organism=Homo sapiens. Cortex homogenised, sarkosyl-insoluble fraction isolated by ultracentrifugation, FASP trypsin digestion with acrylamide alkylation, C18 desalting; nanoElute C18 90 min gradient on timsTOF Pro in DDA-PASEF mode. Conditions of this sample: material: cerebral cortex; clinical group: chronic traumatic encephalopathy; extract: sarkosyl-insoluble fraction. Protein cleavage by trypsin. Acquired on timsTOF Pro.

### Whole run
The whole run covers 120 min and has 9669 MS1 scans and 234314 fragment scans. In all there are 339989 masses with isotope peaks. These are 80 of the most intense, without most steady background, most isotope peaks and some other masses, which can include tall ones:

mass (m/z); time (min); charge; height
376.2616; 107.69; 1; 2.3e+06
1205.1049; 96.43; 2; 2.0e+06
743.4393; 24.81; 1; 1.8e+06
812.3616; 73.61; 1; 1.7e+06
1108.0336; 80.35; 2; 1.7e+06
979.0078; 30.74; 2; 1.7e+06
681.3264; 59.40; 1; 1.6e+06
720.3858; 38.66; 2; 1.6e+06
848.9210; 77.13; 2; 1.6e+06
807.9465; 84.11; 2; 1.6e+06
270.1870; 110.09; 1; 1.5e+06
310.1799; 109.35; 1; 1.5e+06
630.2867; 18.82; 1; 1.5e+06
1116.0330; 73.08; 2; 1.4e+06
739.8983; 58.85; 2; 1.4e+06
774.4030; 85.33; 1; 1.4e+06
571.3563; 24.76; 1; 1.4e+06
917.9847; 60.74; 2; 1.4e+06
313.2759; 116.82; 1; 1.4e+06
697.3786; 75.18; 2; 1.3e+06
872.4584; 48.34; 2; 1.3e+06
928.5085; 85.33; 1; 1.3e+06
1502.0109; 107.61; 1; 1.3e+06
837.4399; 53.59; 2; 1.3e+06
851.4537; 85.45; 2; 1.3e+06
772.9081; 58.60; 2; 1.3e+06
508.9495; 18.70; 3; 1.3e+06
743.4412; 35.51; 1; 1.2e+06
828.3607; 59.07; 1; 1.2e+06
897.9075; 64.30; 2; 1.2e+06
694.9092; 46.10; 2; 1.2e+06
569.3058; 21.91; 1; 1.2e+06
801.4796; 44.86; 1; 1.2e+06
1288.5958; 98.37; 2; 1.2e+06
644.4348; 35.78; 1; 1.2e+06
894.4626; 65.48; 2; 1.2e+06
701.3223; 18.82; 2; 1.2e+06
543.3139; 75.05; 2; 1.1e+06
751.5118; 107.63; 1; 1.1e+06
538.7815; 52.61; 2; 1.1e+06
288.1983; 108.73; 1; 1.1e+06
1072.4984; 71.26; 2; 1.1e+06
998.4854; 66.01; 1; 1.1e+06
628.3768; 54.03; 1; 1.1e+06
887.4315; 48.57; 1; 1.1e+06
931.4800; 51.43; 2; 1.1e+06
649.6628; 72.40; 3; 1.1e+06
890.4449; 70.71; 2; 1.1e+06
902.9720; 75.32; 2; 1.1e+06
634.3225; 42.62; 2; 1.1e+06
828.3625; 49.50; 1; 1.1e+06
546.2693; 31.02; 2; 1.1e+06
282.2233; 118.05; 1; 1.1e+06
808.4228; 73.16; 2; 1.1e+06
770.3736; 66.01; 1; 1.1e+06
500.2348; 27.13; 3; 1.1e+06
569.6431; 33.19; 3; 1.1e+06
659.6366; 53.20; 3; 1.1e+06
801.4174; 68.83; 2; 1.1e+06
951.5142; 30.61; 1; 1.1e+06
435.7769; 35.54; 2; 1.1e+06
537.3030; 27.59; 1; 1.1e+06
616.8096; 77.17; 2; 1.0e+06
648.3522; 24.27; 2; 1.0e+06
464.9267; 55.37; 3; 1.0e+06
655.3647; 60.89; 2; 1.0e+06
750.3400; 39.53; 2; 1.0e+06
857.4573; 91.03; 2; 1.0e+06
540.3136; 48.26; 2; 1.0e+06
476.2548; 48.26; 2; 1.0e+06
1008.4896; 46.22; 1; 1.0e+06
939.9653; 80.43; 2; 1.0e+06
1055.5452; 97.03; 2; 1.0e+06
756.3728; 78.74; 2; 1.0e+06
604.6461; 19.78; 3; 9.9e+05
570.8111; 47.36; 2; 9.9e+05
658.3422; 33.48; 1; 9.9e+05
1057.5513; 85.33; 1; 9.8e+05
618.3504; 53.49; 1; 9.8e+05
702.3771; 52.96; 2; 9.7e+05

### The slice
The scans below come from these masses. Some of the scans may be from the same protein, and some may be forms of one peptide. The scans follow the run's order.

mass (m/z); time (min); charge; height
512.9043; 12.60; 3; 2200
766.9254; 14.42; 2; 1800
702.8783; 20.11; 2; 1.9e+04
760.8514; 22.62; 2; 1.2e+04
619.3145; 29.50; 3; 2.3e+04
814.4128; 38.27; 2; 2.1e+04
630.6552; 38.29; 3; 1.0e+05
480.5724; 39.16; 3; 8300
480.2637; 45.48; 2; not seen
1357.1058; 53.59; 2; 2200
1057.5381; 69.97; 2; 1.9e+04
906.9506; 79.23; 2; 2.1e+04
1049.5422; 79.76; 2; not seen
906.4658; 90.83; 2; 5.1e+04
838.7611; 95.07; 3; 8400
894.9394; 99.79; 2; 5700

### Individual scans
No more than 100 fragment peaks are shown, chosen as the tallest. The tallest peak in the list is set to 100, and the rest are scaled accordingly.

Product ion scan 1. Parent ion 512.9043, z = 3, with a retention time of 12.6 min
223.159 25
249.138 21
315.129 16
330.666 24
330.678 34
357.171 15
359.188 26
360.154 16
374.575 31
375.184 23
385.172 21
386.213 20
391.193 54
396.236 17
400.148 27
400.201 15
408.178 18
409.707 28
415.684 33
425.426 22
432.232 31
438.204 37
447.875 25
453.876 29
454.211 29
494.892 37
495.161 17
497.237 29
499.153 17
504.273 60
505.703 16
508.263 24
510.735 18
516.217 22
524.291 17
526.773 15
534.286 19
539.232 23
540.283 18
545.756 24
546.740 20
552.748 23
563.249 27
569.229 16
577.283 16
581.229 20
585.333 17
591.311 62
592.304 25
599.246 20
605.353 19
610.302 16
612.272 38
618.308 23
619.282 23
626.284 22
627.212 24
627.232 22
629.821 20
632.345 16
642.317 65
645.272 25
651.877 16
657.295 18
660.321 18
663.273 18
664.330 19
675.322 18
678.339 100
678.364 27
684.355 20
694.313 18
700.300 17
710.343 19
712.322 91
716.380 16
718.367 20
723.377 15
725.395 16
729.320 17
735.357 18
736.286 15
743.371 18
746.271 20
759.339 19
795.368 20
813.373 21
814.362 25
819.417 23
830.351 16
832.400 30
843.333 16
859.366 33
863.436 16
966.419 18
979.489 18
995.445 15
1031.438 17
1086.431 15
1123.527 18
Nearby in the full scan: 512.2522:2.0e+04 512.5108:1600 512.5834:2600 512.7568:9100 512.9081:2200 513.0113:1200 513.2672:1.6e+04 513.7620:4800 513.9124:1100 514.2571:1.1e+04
Assignment: IHTTSDGM[Oxidation]SSISER
Probability: 0.90
Also possible: none close
What each peak is: a2 at 223.159, y6-H2O++ at 330.666, internal SSIS at 375.184, y3 at 391.193, y4 at 504.273, b5 at 540.283, y5 at 591.311, y6-H2O at 660.321, y6 at 678.339, b7-H2O at 694.313, b7 at 712.322, b8-CH4SO at 795.368, b8 at 859.366

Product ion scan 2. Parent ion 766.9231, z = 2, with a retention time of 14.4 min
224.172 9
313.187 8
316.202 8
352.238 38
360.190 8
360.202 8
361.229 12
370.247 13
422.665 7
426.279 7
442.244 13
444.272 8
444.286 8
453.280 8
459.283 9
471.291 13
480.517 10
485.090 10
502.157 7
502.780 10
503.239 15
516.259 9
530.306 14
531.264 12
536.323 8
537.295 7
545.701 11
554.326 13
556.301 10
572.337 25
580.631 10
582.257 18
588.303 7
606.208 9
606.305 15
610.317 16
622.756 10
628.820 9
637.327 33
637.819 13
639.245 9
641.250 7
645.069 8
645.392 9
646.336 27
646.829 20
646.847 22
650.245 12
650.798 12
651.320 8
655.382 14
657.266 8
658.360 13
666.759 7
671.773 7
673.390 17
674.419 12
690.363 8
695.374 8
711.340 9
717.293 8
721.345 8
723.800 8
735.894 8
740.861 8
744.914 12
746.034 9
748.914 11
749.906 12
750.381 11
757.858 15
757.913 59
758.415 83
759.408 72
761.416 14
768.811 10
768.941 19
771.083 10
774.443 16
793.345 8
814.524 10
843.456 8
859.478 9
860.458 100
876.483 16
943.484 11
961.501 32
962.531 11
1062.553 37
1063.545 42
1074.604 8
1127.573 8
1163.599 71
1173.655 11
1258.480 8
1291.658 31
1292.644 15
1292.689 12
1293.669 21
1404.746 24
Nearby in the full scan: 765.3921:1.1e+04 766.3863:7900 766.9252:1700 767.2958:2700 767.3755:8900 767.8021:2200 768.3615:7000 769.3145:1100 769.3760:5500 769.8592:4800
Assignment: KIQTTTTTQAVQGR
Probability: 0.99
Also possible: none close
What each peak is: b2-H2O at 224.172, b3-H2O at 352.238, y3 at 360.202, b3 at 370.247, y4-NH3 at 442.244, b4-H2O at 453.280, b4 at 471.291, y5 at 530.306, b5-H2O at 554.326, b5 at 572.337, y12-H2O++ at 637.327, y12-NH3++ at 637.819, a6 at 645.392, y12++ at 646.336, b6-H2O at 655.382, y6 at 658.360, b6 at 673.390, precursor-H2O++ at 757.913, precursor-NH3++ at 758.415, y7 at 759.408, b7 at 774.443, y8 at 860.458, y9-H2O at 943.484, y9 at 961.501, y10 at 1062.553, y11 at 1163.599, b11 at 1173.655, y12 at 1291.658, y13 at 1404.746

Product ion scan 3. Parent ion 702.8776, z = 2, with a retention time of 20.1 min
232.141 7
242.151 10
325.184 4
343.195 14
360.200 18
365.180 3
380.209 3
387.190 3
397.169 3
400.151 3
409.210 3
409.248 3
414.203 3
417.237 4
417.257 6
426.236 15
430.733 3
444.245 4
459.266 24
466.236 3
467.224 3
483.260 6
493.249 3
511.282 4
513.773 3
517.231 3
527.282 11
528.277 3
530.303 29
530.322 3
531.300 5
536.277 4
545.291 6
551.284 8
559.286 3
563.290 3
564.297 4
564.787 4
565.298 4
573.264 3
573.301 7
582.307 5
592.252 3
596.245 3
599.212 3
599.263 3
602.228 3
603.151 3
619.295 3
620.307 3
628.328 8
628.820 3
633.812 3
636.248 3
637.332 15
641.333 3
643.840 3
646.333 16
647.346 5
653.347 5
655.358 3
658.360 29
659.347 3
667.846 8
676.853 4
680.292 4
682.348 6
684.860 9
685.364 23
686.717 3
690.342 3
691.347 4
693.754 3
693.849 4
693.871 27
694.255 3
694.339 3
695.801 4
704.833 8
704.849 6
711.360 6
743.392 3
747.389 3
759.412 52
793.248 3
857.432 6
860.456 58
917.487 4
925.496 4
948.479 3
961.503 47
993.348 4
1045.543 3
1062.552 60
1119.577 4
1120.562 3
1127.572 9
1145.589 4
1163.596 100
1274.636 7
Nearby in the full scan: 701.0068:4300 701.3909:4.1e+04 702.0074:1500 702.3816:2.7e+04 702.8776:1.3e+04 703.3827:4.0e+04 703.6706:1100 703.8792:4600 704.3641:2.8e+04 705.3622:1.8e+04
Against scan 2, the neutral mass is about 128.09 Da lighter. Shared peaks include that scan's y3, y5, y6, y7, y8, y9, y10 and y11. Shifted by that mass: that scan's b3 to 242.151 (b2 here), b4 to 343.195 (b3 here), b5 to 444.245 (b4 here), b6 to 545.291 (b5 here), b11 to 1045.543 (b10 here).
Assignment: IQTTTTTQAVQGR
Probability: 0.99
Also possible: none close
What each peak is: y2 at 232.141, b2 at 242.151, b3-H2O at 325.184, b3 at 343.195, y3 at 360.200, y7++ at 380.209, b4-H2O at 426.236, y8++ at 430.733, b4 at 444.245, y4 at 459.266, b5-H2O at 527.282, y5 at 530.303, b5 at 545.291, y11-H2O++ at 573.301, y11++ at 582.307, b6-H2O at 628.328, y12-H2O++ at 637.332, y6-NH3 at 641.333, b6 at 646.333, y6 at 658.360, precursor-H2O++ at 693.871, b7 at 747.389, y7 at 759.412, b8-H2O at 857.432, y8 at 860.456, y9 at 961.503, b10 at 1045.543, y10 at 1062.552, y11-H2O at 1145.589, y11 at 1163.596, y12-NH3 at 1274.636

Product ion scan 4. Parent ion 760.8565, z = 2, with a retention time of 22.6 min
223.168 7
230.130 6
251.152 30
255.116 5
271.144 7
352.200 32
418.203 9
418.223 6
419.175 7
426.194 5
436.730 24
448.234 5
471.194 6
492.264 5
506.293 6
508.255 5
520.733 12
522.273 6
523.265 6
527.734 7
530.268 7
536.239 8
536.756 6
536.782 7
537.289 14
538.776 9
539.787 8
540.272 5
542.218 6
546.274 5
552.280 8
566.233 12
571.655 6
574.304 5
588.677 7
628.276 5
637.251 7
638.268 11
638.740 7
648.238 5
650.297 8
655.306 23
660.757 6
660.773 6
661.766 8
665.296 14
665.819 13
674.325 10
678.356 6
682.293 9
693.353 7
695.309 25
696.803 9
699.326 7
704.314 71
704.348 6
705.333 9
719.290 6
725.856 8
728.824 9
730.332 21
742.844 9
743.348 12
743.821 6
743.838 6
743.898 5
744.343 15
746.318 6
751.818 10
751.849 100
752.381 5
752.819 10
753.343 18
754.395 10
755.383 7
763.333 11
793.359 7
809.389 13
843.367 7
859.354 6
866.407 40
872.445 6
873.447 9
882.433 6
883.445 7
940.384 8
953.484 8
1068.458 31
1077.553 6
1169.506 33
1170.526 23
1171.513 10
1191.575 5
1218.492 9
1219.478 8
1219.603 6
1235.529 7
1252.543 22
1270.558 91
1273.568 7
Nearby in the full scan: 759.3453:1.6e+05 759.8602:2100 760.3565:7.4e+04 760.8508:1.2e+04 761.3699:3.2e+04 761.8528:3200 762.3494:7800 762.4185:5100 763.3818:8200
Assignment: IHTTSDGMSSISER
Probability: 0.99
Also possible: none close
What each peak is: b2 at 251.152, b3 at 352.200, b5-H2O at 522.273, b5 at 540.272, b6 at 655.306, y13-H2O++ at 695.309, y13++ at 704.314, precursor-H2O++ at 751.849, y7 at 809.389, b8 at 843.367, y8 at 866.407, y10 at 1068.458, y11 at 1169.506, y12-H2O at 1252.543, y12 at 1270.558

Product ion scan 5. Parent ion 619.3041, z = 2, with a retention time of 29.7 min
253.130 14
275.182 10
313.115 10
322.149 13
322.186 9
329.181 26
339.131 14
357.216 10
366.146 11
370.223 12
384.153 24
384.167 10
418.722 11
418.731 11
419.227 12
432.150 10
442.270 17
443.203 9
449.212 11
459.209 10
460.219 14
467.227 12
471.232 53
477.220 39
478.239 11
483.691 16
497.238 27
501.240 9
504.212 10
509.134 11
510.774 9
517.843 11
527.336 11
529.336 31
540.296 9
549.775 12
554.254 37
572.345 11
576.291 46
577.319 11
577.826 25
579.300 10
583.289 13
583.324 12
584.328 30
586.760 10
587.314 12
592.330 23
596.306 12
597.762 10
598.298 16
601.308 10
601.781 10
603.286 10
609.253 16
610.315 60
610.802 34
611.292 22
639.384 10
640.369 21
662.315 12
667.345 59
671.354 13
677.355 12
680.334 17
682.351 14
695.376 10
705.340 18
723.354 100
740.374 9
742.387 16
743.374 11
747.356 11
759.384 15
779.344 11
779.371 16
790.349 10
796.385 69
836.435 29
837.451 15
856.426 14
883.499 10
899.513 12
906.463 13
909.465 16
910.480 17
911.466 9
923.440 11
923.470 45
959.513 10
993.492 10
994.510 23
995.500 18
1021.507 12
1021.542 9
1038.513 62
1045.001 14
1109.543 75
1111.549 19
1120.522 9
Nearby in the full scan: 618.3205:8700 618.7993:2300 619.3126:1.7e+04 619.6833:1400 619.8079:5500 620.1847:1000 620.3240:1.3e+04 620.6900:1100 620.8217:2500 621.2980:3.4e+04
Assignment: ENASIFVHSPH
Probability: 0.99
Also possible: none close
What each peak is: y2 at 253.130, y3-H2O at 322.149, b4-H2O at 384.153, y7++ at 418.722, internal ASIF at 419.227, y4-H2O at 459.209, internal FVHS at 471.232, y4 at 477.220, b5-H2O at 497.238, y5 at 576.291, b6 at 662.315, y6-H2O at 705.340, y6 at 723.354, b7-H2O at 743.374, y7 at 836.435, y8 at 923.470, y9 at 994.510

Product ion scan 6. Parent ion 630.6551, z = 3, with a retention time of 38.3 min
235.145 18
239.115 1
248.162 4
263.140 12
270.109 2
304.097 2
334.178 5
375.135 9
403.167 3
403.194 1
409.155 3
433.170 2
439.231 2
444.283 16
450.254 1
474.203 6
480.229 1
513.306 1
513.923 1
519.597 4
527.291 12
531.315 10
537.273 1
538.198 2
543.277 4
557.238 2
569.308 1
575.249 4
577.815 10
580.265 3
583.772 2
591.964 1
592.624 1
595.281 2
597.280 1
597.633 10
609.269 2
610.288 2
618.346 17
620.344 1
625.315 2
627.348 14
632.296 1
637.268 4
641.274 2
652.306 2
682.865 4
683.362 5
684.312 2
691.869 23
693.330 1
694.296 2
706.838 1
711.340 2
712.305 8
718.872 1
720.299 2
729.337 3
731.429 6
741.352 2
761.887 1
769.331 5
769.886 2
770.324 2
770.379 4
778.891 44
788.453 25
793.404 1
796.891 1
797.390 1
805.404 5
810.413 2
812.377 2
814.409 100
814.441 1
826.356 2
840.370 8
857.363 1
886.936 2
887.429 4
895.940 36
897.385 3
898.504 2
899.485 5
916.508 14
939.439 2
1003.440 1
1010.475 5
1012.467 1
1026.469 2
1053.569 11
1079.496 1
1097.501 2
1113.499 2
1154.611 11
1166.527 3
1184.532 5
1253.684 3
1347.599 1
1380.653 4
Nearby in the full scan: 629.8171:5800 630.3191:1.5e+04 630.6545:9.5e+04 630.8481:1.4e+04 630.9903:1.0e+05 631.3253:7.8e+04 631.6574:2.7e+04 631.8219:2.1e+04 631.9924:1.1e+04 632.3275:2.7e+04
Assignment: VYAC[Propionamide]EVTHQGLSSPVTK
Probability: 0.99
Also possible: none close
What each peak is: a2 at 235.145, internal TH at 239.115, y2 at 248.162, b2 at 263.140, internal C[Propionamide]E at 304.097, b3 at 334.178, internal AC[Propionamide]E at 375.135, internal C[Propionamide]EV at 403.167, internal YAC[Propionamide] at 409.155, y4 at 444.283, internal AC[Propionamide]EV at 474.203, y5-H2O at 513.306, y14+++ at 519.597, y10++ at 527.291, y5 at 531.315, internal YAC[Propionamide]E at 538.198, y15+++ at 543.277, y11-NH3++ at 569.308, y11++ at 577.815, b10++ at 580.265, y16+++ at 597.633, a5 at 609.269, y6 at 618.346, y12++ at 627.348, b5 at 637.268, y13-H2O++ at 682.865, y13-NH3++ at 683.362, y13++ at 691.869, y7 at 731.429, y14-H2O++ at 769.886, y14-NH3++ at 770.379, y14++ at 778.891, y8 at 788.453, y15-H2O++ at 805.404, y15++ at 814.409, y16-H2O++ at 886.936, y16-NH3++ at 887.429, y16++ at 895.940, y9-H2O at 898.504, y9-NH3 at 899.485, y9 at 916.508, y10 at 1053.569, y11 at 1154.611, y12 at 1253.684

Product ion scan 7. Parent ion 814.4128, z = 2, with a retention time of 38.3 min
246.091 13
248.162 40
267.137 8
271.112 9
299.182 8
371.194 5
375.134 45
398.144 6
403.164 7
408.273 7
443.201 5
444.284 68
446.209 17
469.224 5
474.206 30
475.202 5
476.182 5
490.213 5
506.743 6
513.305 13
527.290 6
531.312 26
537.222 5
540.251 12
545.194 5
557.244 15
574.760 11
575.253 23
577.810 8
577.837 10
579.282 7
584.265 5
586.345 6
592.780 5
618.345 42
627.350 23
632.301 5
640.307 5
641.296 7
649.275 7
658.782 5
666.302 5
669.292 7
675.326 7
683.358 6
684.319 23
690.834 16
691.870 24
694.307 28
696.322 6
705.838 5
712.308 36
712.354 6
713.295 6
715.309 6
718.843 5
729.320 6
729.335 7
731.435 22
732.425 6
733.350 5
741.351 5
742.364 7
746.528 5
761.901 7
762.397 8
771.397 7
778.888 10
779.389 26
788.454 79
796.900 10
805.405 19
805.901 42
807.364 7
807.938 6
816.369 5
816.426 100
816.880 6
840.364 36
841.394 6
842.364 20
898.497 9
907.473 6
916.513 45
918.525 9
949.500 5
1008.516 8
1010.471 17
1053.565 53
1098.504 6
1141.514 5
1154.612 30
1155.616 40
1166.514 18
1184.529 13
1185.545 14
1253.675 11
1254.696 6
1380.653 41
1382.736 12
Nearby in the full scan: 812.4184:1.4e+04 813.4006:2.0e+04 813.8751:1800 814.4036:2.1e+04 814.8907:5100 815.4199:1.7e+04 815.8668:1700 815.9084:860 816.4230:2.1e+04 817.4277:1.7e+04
Compared with scan 6, the neutral mass is about 262.13 Da lighter. Recurring here: that scan's y10, y10++, y11, y11++, y12, y12++, y13++ and y14++. Shifted by that mass: that scan's b5 to 375.134 (b3 here).
Assignment: AC[Propionamide]EVTHQGLSSPVTK
Probability: 0.99
Also possible: none close
What each peak is: b2 at 246.091, y2 at 248.162, internal SSPV at 371.194, b3 at 375.134, internal C[Propionamide]EV at 403.164, y4 at 444.284, a4 at 446.209, b4 at 474.206, y5-H2O at 513.305, y10++ at 527.290, y5 at 531.312, b10-H2O++ at 540.251, b5-H2O at 557.244, b5 at 575.253, y11++ at 577.810, b11-NH3++ at 584.265, b11++ at 592.780, y6 at 618.345, y12++ at 627.350, b12-H2O++ at 632.301, b12++ at 641.296, y13-NH3++ at 683.358, b13++ at 690.834, y13++ at 691.870, b6-H2O at 694.307, b6 at 712.308, y7 at 731.435, b14++ at 741.351, y14++ at 778.888, y8 at 788.454, precursor-H2O++ at 805.405, precursor-NH3++ at 805.901, b7 at 840.364, y9-H2O at 898.497, y9 at 916.513, b9 at 1010.471, y10 at 1053.565, y11 at 1154.612, y11 M+1 at 1155.616, b11-H2O at 1166.514, b11 at 1184.529, y12 at 1253.675, b13 at 1380.653, y13 at 1382.736

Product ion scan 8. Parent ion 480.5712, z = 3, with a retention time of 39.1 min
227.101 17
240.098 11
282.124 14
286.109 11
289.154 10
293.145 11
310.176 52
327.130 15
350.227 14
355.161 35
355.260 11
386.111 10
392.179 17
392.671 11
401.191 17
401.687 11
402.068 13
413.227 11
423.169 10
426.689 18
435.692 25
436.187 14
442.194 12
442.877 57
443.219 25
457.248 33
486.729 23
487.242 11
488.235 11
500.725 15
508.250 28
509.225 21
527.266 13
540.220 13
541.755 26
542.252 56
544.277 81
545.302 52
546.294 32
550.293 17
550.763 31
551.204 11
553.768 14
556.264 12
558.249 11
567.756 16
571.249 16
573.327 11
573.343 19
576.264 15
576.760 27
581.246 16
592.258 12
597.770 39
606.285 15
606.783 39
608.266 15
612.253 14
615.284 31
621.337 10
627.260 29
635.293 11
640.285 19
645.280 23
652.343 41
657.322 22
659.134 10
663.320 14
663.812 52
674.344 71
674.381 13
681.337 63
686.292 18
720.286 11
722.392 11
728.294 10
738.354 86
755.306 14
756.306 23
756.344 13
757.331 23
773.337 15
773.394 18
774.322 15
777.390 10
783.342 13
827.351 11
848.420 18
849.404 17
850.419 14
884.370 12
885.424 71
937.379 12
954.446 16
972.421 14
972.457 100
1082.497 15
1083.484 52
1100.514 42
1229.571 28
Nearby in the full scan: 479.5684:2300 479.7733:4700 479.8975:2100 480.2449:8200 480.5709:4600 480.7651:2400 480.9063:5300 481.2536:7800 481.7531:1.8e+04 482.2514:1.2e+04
Assignment: IPEQSFGHSFYK
Probability: 0.99
Also possible: none close
What each peak is: y2-NH3 at 293.145, y2 at 310.176, internal PEQ at 355.161, internal PEQS at 442.194, y11+++ at 442.877, y7++ at 443.219, y3 at 457.248, y8++ at 486.729, y9-H2O++ at 541.755, y9-NH3++ at 542.252, y4 at 544.277, y9++ at 550.763, y10-H2O++ at 606.285, y10++ at 615.284, y5-H2O at 663.320, y11++ at 663.812, y5 at 681.337, y6 at 738.354, y7 at 885.424, y8-H2O at 954.446, y8 at 972.457, y9-H2O at 1082.497, y9-NH3 at 1083.484, y9 at 1100.514, y10 at 1229.571

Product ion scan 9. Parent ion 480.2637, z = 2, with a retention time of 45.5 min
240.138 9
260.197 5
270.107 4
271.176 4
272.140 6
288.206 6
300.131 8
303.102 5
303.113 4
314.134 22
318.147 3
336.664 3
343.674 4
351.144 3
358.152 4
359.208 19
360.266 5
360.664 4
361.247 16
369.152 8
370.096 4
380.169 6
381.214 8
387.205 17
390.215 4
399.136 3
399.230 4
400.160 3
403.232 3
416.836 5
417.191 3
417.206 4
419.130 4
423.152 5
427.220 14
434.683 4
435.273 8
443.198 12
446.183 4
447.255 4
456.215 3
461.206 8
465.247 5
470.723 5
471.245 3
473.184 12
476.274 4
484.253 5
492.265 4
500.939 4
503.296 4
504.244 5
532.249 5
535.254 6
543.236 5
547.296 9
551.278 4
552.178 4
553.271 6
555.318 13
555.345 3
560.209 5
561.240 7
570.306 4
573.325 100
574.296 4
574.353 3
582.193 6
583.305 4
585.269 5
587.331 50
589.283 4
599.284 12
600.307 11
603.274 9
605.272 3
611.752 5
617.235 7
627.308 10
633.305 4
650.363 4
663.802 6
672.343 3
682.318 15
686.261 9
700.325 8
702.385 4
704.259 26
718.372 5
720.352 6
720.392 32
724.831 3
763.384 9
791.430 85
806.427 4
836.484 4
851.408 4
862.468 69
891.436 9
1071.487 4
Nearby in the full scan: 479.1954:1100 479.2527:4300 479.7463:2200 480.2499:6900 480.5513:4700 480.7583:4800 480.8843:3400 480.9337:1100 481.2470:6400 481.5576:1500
Assignment: PAAFPDTIK
Probability: 0.99
Also possible: none close
What each peak is: b3 at 240.138, y2 at 260.197, internal PDT at 314.134, a4 at 359.208, y3 at 361.247, b4 at 387.205, internal PDTI at 427.220, internal FPDT at 461.206, y4 at 476.274, b5 at 484.253, y5-H2O at 555.318, y5 at 573.325, b6 at 599.284, b7-H2O at 682.318, b7 at 700.325, y6-H2O at 702.385, y6 at 720.392, y7 at 791.430, y8 at 862.468

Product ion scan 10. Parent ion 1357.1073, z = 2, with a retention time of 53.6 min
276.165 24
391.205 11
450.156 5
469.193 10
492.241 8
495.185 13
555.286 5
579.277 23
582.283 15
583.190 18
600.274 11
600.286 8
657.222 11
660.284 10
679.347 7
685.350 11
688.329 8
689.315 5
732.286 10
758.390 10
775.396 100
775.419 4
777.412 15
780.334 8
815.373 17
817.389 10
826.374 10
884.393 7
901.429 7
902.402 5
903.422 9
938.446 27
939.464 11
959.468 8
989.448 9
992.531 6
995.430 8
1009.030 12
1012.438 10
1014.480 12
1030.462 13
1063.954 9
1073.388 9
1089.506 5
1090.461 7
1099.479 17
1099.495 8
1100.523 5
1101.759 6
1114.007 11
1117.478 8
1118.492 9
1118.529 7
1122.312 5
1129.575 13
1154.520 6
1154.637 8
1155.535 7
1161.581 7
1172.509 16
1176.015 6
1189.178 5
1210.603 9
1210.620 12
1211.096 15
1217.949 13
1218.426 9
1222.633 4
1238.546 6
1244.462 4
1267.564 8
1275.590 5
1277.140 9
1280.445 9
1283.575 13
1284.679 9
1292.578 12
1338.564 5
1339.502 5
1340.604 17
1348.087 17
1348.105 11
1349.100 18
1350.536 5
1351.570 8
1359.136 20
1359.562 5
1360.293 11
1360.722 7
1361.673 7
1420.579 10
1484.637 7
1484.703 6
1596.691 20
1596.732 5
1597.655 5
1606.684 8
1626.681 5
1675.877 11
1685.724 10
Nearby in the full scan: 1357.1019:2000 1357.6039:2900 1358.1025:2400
Assignment: EIEDLSQSQSPESETDYPVSTDTR
Probability: 0.99
Also possible: none close
What each peak is: y2 at 276.165, b4-H2O at 469.193, y4 at 492.241, y5 at 579.277, b5-H2O at 582.283, b5 at 600.286, y7 at 775.396, b7 at 815.373, b8-H2O at 884.393, b8 at 902.402, y8 at 938.446, b9-H2O at 1012.438, b9 at 1030.462, b10-H2O at 1099.495, y20++ at 1114.007, y10 at 1154.520, y11 at 1283.575, y23++ at 1292.578, precursor-H2O++ at 1348.105, y14 at 1596.691

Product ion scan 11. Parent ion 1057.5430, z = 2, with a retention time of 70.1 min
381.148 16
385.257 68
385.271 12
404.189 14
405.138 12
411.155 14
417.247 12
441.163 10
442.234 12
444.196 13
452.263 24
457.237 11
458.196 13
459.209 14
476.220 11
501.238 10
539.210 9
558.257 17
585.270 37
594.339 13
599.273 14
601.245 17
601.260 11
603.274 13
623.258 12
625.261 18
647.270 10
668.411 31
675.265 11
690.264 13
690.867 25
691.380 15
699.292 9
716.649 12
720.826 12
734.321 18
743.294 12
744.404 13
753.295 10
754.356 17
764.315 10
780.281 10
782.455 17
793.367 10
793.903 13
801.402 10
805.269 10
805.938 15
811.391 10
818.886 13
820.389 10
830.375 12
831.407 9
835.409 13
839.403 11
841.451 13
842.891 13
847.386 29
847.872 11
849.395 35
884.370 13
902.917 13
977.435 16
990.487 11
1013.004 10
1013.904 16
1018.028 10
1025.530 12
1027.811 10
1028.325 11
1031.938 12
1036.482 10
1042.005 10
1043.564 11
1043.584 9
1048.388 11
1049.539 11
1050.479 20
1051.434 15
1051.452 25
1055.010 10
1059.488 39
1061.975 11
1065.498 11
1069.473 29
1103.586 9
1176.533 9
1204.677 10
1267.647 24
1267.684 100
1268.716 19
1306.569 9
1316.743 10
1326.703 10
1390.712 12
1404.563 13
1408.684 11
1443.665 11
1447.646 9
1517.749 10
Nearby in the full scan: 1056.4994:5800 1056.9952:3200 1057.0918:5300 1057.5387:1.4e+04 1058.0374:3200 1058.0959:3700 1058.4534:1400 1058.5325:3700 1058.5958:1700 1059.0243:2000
Assignment: GASGSGSVMLPAGM[Oxidation]INPSVPIR
Probability: 0.90
Also possible: none close
What each peak is: y3 at 385.257, b8-H2O at 585.270, b8 at 603.274, y6 at 668.411, b9 at 734.321, y7 at 782.455, y15++ at 805.938, y12 at 1267.684

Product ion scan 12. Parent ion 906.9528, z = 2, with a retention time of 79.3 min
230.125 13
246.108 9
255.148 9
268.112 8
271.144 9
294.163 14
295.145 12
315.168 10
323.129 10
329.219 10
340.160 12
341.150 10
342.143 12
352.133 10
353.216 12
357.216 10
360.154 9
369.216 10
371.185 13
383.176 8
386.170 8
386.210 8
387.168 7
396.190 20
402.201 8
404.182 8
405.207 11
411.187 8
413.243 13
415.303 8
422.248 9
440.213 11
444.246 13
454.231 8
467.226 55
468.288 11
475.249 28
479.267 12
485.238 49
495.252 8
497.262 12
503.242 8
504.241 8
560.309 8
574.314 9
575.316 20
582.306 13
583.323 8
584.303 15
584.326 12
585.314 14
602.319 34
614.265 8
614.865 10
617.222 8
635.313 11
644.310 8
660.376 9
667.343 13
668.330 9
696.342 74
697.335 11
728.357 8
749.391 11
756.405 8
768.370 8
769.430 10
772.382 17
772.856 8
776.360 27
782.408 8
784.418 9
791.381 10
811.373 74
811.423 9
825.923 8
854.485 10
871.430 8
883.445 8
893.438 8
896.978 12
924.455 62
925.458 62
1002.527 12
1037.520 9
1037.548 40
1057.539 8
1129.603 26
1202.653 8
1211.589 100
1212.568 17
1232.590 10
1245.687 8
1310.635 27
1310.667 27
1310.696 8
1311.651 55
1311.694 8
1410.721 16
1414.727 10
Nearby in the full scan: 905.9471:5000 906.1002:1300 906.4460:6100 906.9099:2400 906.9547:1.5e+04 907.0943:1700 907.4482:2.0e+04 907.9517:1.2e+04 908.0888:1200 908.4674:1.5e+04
Assignment: SGTASVVC[Propionamide]LLN[Deamidated]NFYPR
Probability: 0.60
Also possible: SGTASVVC[Propionamide]LLNN[Deamidated]FYPR (confidence 0.35)
The fragments leave the site open.
What each peak is for the first candidate: b3 at 246.108, y2-NH3 at 255.148, internal ASVV at 357.216, b5-H2O at 386.170, b5 at 404.182, a6 at 475.249, b6-H2O at 485.238, b6 at 503.242, y4 at 582.306, b7-H2O at 584.303, b7 at 602.319, y5 at 696.342, b8 at 776.360, y6 at 811.373, y14-H2O++ at 825.923, b9-H2O at 871.430, y7 at 924.455, y7 M+1 at 925.458, b10 at 1002.527, y8 at 1037.548, y9 at 1211.589, y10 at 1310.667

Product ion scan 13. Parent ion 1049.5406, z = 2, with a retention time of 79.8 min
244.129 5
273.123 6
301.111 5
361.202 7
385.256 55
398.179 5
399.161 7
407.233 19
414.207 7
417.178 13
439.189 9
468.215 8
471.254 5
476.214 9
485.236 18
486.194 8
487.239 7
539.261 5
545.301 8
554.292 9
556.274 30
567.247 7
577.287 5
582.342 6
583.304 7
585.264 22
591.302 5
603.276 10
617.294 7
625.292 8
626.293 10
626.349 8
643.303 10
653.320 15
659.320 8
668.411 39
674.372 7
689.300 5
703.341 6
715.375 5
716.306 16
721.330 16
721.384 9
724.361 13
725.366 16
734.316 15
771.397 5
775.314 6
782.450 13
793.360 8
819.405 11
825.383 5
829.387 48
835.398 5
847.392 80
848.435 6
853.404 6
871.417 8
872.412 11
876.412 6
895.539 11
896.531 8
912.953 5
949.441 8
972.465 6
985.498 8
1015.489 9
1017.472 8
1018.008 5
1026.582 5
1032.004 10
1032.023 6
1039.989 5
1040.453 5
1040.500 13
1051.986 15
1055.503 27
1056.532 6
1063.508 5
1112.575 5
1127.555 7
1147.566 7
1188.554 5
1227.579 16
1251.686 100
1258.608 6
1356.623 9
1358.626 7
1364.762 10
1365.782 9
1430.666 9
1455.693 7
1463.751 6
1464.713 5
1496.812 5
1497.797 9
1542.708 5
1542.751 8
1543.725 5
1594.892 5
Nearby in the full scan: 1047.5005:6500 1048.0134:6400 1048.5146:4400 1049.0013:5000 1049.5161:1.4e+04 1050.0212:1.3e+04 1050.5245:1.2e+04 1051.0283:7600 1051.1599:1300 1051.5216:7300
Relative to scan 11, the neutral mass is about 16.00 Da lighter. The peaks in common include scan 11's b8, b9, y3, y6 and y7. Moved by the same mass: scan 11's y12 to 1251.686.
Assignment: GASGSGSVMLPAGMINPSVPIR
Probability: 0.99
Also possible: none close
What each peak is: internal GSV at 244.129, b4 at 273.123, y3 at 385.256, b6-H2O at 399.161, b6 at 417.178, b7-H2O at 486.194, b8-H2O at 585.264, b8 at 603.276, y12++ at 626.349, y6 at 668.411, y13-NH3++ at 674.372, b9-H2O at 716.306, b9 at 734.316, y7 at 782.450, a10 at 819.405, b10-H2O at 829.387, b10 at 847.392, y8 at 895.539, y20++ at 985.498, b12 at 1015.489, y9 at 1026.582, y12 at 1251.686, y13 at 1364.762, b16 at 1430.666, y15 at 1594.892

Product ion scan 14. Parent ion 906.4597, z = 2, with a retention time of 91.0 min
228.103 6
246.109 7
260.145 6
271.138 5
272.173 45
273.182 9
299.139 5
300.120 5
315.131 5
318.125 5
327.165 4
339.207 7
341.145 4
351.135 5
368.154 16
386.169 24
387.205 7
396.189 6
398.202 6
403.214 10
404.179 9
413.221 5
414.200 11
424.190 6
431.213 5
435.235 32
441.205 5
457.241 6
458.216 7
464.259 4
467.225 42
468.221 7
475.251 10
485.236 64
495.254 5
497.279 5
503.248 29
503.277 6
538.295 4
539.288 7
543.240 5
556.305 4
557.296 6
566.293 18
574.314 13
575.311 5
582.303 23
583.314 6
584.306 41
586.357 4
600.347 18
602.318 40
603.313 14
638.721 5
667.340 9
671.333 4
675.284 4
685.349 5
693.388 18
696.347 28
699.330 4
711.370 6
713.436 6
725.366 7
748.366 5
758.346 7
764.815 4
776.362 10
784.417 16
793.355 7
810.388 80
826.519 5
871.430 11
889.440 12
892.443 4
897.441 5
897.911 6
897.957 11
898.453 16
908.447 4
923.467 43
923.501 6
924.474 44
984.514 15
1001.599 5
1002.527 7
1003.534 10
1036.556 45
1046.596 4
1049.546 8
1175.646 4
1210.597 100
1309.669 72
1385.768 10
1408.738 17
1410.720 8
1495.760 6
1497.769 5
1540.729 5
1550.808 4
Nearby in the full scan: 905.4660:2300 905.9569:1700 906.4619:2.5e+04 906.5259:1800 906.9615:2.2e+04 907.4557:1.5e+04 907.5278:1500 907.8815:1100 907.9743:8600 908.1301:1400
Assignment: SGTASVVC[Propionamide]LLNNFYPR
Probability: 0.99
Also possible: none close
What each peak is: b3 at 246.109, y2 at 272.173, b4-H2O at 299.139, b5-H2O at 386.169, internal VC[Propionamide]L at 387.205, b5 at 404.179, y3 at 435.235, a6 at 475.251, b6-H2O at 485.236, b6 at 503.248, y4 at 582.303, b7-H2O at 584.306, b7 at 602.318, y5 at 696.347, a8 at 748.366, b8-H2O at 758.346, b8 at 776.362, y6-NH3 at 793.355, y6 at 810.388, b9-H2O at 871.430, b9 at 889.440, precursor-H2O++ at 897.441, precursor-NH3++ at 897.957, precursor-NH3++ M+1 at 898.453, y7 at 923.467, y7 M+1 at 924.474, b10-H2O at 984.514, b10 at 1002.527, y8 at 1036.556, y9 at 1210.597, y10 at 1309.669, y11 at 1408.738, y12 at 1495.760, b14 at 1540.729

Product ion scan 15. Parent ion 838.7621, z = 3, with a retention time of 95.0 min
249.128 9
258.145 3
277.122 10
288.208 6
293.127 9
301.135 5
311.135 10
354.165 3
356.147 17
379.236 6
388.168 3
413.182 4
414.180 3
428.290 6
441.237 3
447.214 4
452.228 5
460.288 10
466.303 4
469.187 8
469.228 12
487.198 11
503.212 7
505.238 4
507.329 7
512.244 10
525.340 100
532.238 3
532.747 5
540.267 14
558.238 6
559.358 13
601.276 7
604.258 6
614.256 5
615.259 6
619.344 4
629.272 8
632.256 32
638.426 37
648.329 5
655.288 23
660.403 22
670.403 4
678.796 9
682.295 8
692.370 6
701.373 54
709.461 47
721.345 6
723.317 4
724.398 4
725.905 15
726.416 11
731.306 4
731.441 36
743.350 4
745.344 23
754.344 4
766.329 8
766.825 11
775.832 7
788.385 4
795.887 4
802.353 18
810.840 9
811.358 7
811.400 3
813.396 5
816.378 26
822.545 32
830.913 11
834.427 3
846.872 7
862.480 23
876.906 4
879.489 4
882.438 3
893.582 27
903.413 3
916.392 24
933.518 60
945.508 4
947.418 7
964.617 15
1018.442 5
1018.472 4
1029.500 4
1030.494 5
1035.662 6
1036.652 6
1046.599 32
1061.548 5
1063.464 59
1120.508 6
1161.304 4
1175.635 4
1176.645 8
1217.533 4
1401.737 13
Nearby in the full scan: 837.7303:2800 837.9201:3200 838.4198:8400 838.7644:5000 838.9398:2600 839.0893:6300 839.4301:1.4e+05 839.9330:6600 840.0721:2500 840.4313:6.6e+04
Assignment: HGPDTFFNFPGC[Propionamide]SAAAIALPPIAK via the M+1 peak
Probability: 0.99
Also possible: none close
What each peak is: internal ALPP at 379.236, y4 at 428.290, internal PGC[Propionamide]SA at 487.198, y5 at 525.340, b9++ at 532.238, internal PGC[Propionamide]SAA at 558.238, y6 at 638.426, b6 at 655.288, y7 at 709.461, y15++ at 725.905, b13-NH3++ at 731.306, b14-H2O++ at 766.329, b14-NH3++ at 766.825, b7 at 802.353, b15++ at 810.840, y8 at 822.545, y9 at 893.582, b8 at 916.392, y10 at 964.617, y11 at 1035.662, b9 at 1063.464, b11 at 1217.533

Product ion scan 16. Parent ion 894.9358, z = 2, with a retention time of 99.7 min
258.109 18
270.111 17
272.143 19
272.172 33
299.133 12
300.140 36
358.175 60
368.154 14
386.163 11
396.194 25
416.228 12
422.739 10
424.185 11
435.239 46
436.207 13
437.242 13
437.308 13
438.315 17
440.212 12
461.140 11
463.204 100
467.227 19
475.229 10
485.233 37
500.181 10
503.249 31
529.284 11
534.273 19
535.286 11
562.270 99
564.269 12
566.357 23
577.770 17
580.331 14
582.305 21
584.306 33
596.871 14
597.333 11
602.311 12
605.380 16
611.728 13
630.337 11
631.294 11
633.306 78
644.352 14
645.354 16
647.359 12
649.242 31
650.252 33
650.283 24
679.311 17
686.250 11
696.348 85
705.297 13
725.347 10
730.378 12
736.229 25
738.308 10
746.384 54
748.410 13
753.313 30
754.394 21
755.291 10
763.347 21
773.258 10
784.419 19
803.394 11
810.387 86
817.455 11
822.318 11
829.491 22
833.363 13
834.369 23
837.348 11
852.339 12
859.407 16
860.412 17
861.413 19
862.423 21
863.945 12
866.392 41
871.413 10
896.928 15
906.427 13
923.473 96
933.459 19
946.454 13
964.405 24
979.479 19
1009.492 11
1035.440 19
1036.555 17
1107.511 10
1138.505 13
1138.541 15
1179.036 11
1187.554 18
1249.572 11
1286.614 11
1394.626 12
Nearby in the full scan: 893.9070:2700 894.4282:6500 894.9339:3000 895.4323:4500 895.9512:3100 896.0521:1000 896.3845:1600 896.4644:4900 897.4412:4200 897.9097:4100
Against scan 14, the neutral mass is about 23.05 Da lighter. Recurring here: scan 14's b7, y2, y3, y4, y5, y6, y7 and y8. Moved by the same mass: that scan's b8 to 753.313, b9 to 866.392, b10 to 979.479, y9 to 1187.554, y10 to 1286.614.
Assignment: SGTASVVC[Trioxidation]LLNNFYPR
Probability: 0.90
Also possible: none close
What each peak is: y2 at 272.172, b4-H2O at 299.133, b5-H2O at 386.163, y3 at 435.239, b6-H2O at 485.233, b6 at 503.249, y4 at 582.305, b7-H2O at 584.306, b7 at 602.311, y5-NH3 at 679.311, y5 at 696.348, b8 at 753.313, y6 at 810.387, b9 at 866.392, y7 at 923.473, b10 at 979.479, y8 at 1036.555, y9 at 1187.554, y10 at 1286.614

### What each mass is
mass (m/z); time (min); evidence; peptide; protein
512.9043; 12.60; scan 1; IHTTSDGM[Oxidation]SSISER; NBEA
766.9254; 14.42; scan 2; KIQTTTTTQAVQGR; NBEA
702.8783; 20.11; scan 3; IQTTTTTQAVQGR; NBEA
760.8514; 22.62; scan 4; IHTTSDGMSSISER; NBEA
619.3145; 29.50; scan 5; ENASIFVHSPH; NBEA
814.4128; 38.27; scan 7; AC[Propionamide]EVTHQGLSSPVTK; Immunoglobulin kappa light chain (P0DOX7) (or a close relative)
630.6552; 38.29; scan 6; VYAC[Propionamide]EVTHQGLSSPVTK; Immunoglobulin kappa light chain (P0DOX7) (or a close relative)
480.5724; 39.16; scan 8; IPEQSFGHSFYK; NBEA
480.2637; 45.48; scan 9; PAAFPDTIK; NBEA
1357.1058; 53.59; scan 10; EIEDLSQSQSPESETDYPVSTDTR; NBEA
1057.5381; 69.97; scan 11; GASGSGSVMLPAGM[Oxidation]INPSVPIR; NBEA
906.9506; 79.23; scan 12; SGTASVVC[Propionamide]LLN[Deamidated]NFYPR (site uncertain); Immunoglobulin kappa light chain (P0DOX7) (or a close relative)
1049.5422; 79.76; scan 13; GASGSGSVMLPAGMINPSVPIR; NBEA
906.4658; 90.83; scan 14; SGTASVVC[Propionamide]LLNNFYPR; Immunoglobulin kappa light chain (P0DOX7) (or a close relative)
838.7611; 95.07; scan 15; HGPDTFFNFPGC[Propionamide]SAAAIALPPIAK via the M+1 peak; NBEA
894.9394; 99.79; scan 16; SGTASVVC[Trioxidation]LLNNFYPR; Immunoglobulin kappa light chain (P0DOX7) (or a close relative)

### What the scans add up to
- Scans 1, 2, 3, 4, 5, 8, 9, 10, 11, 13 and 15: 9 peptides of Neurobeachin (NBEA, Q8NFP9). These scans cover residues 47-68, 227-250, 464-474, 1002-1025, 1210-1223, 1279-1292, 1631-1642 and 1645-1653 of its 2946 residues.
- Scans 6, 7, 12, 14 and 16: 3 peptides of Immunoglobulin kappa light chain (P0DOX7). These scans cover residues 127-142 and 191-207 of its 214 residues. Each could also come from a close relative.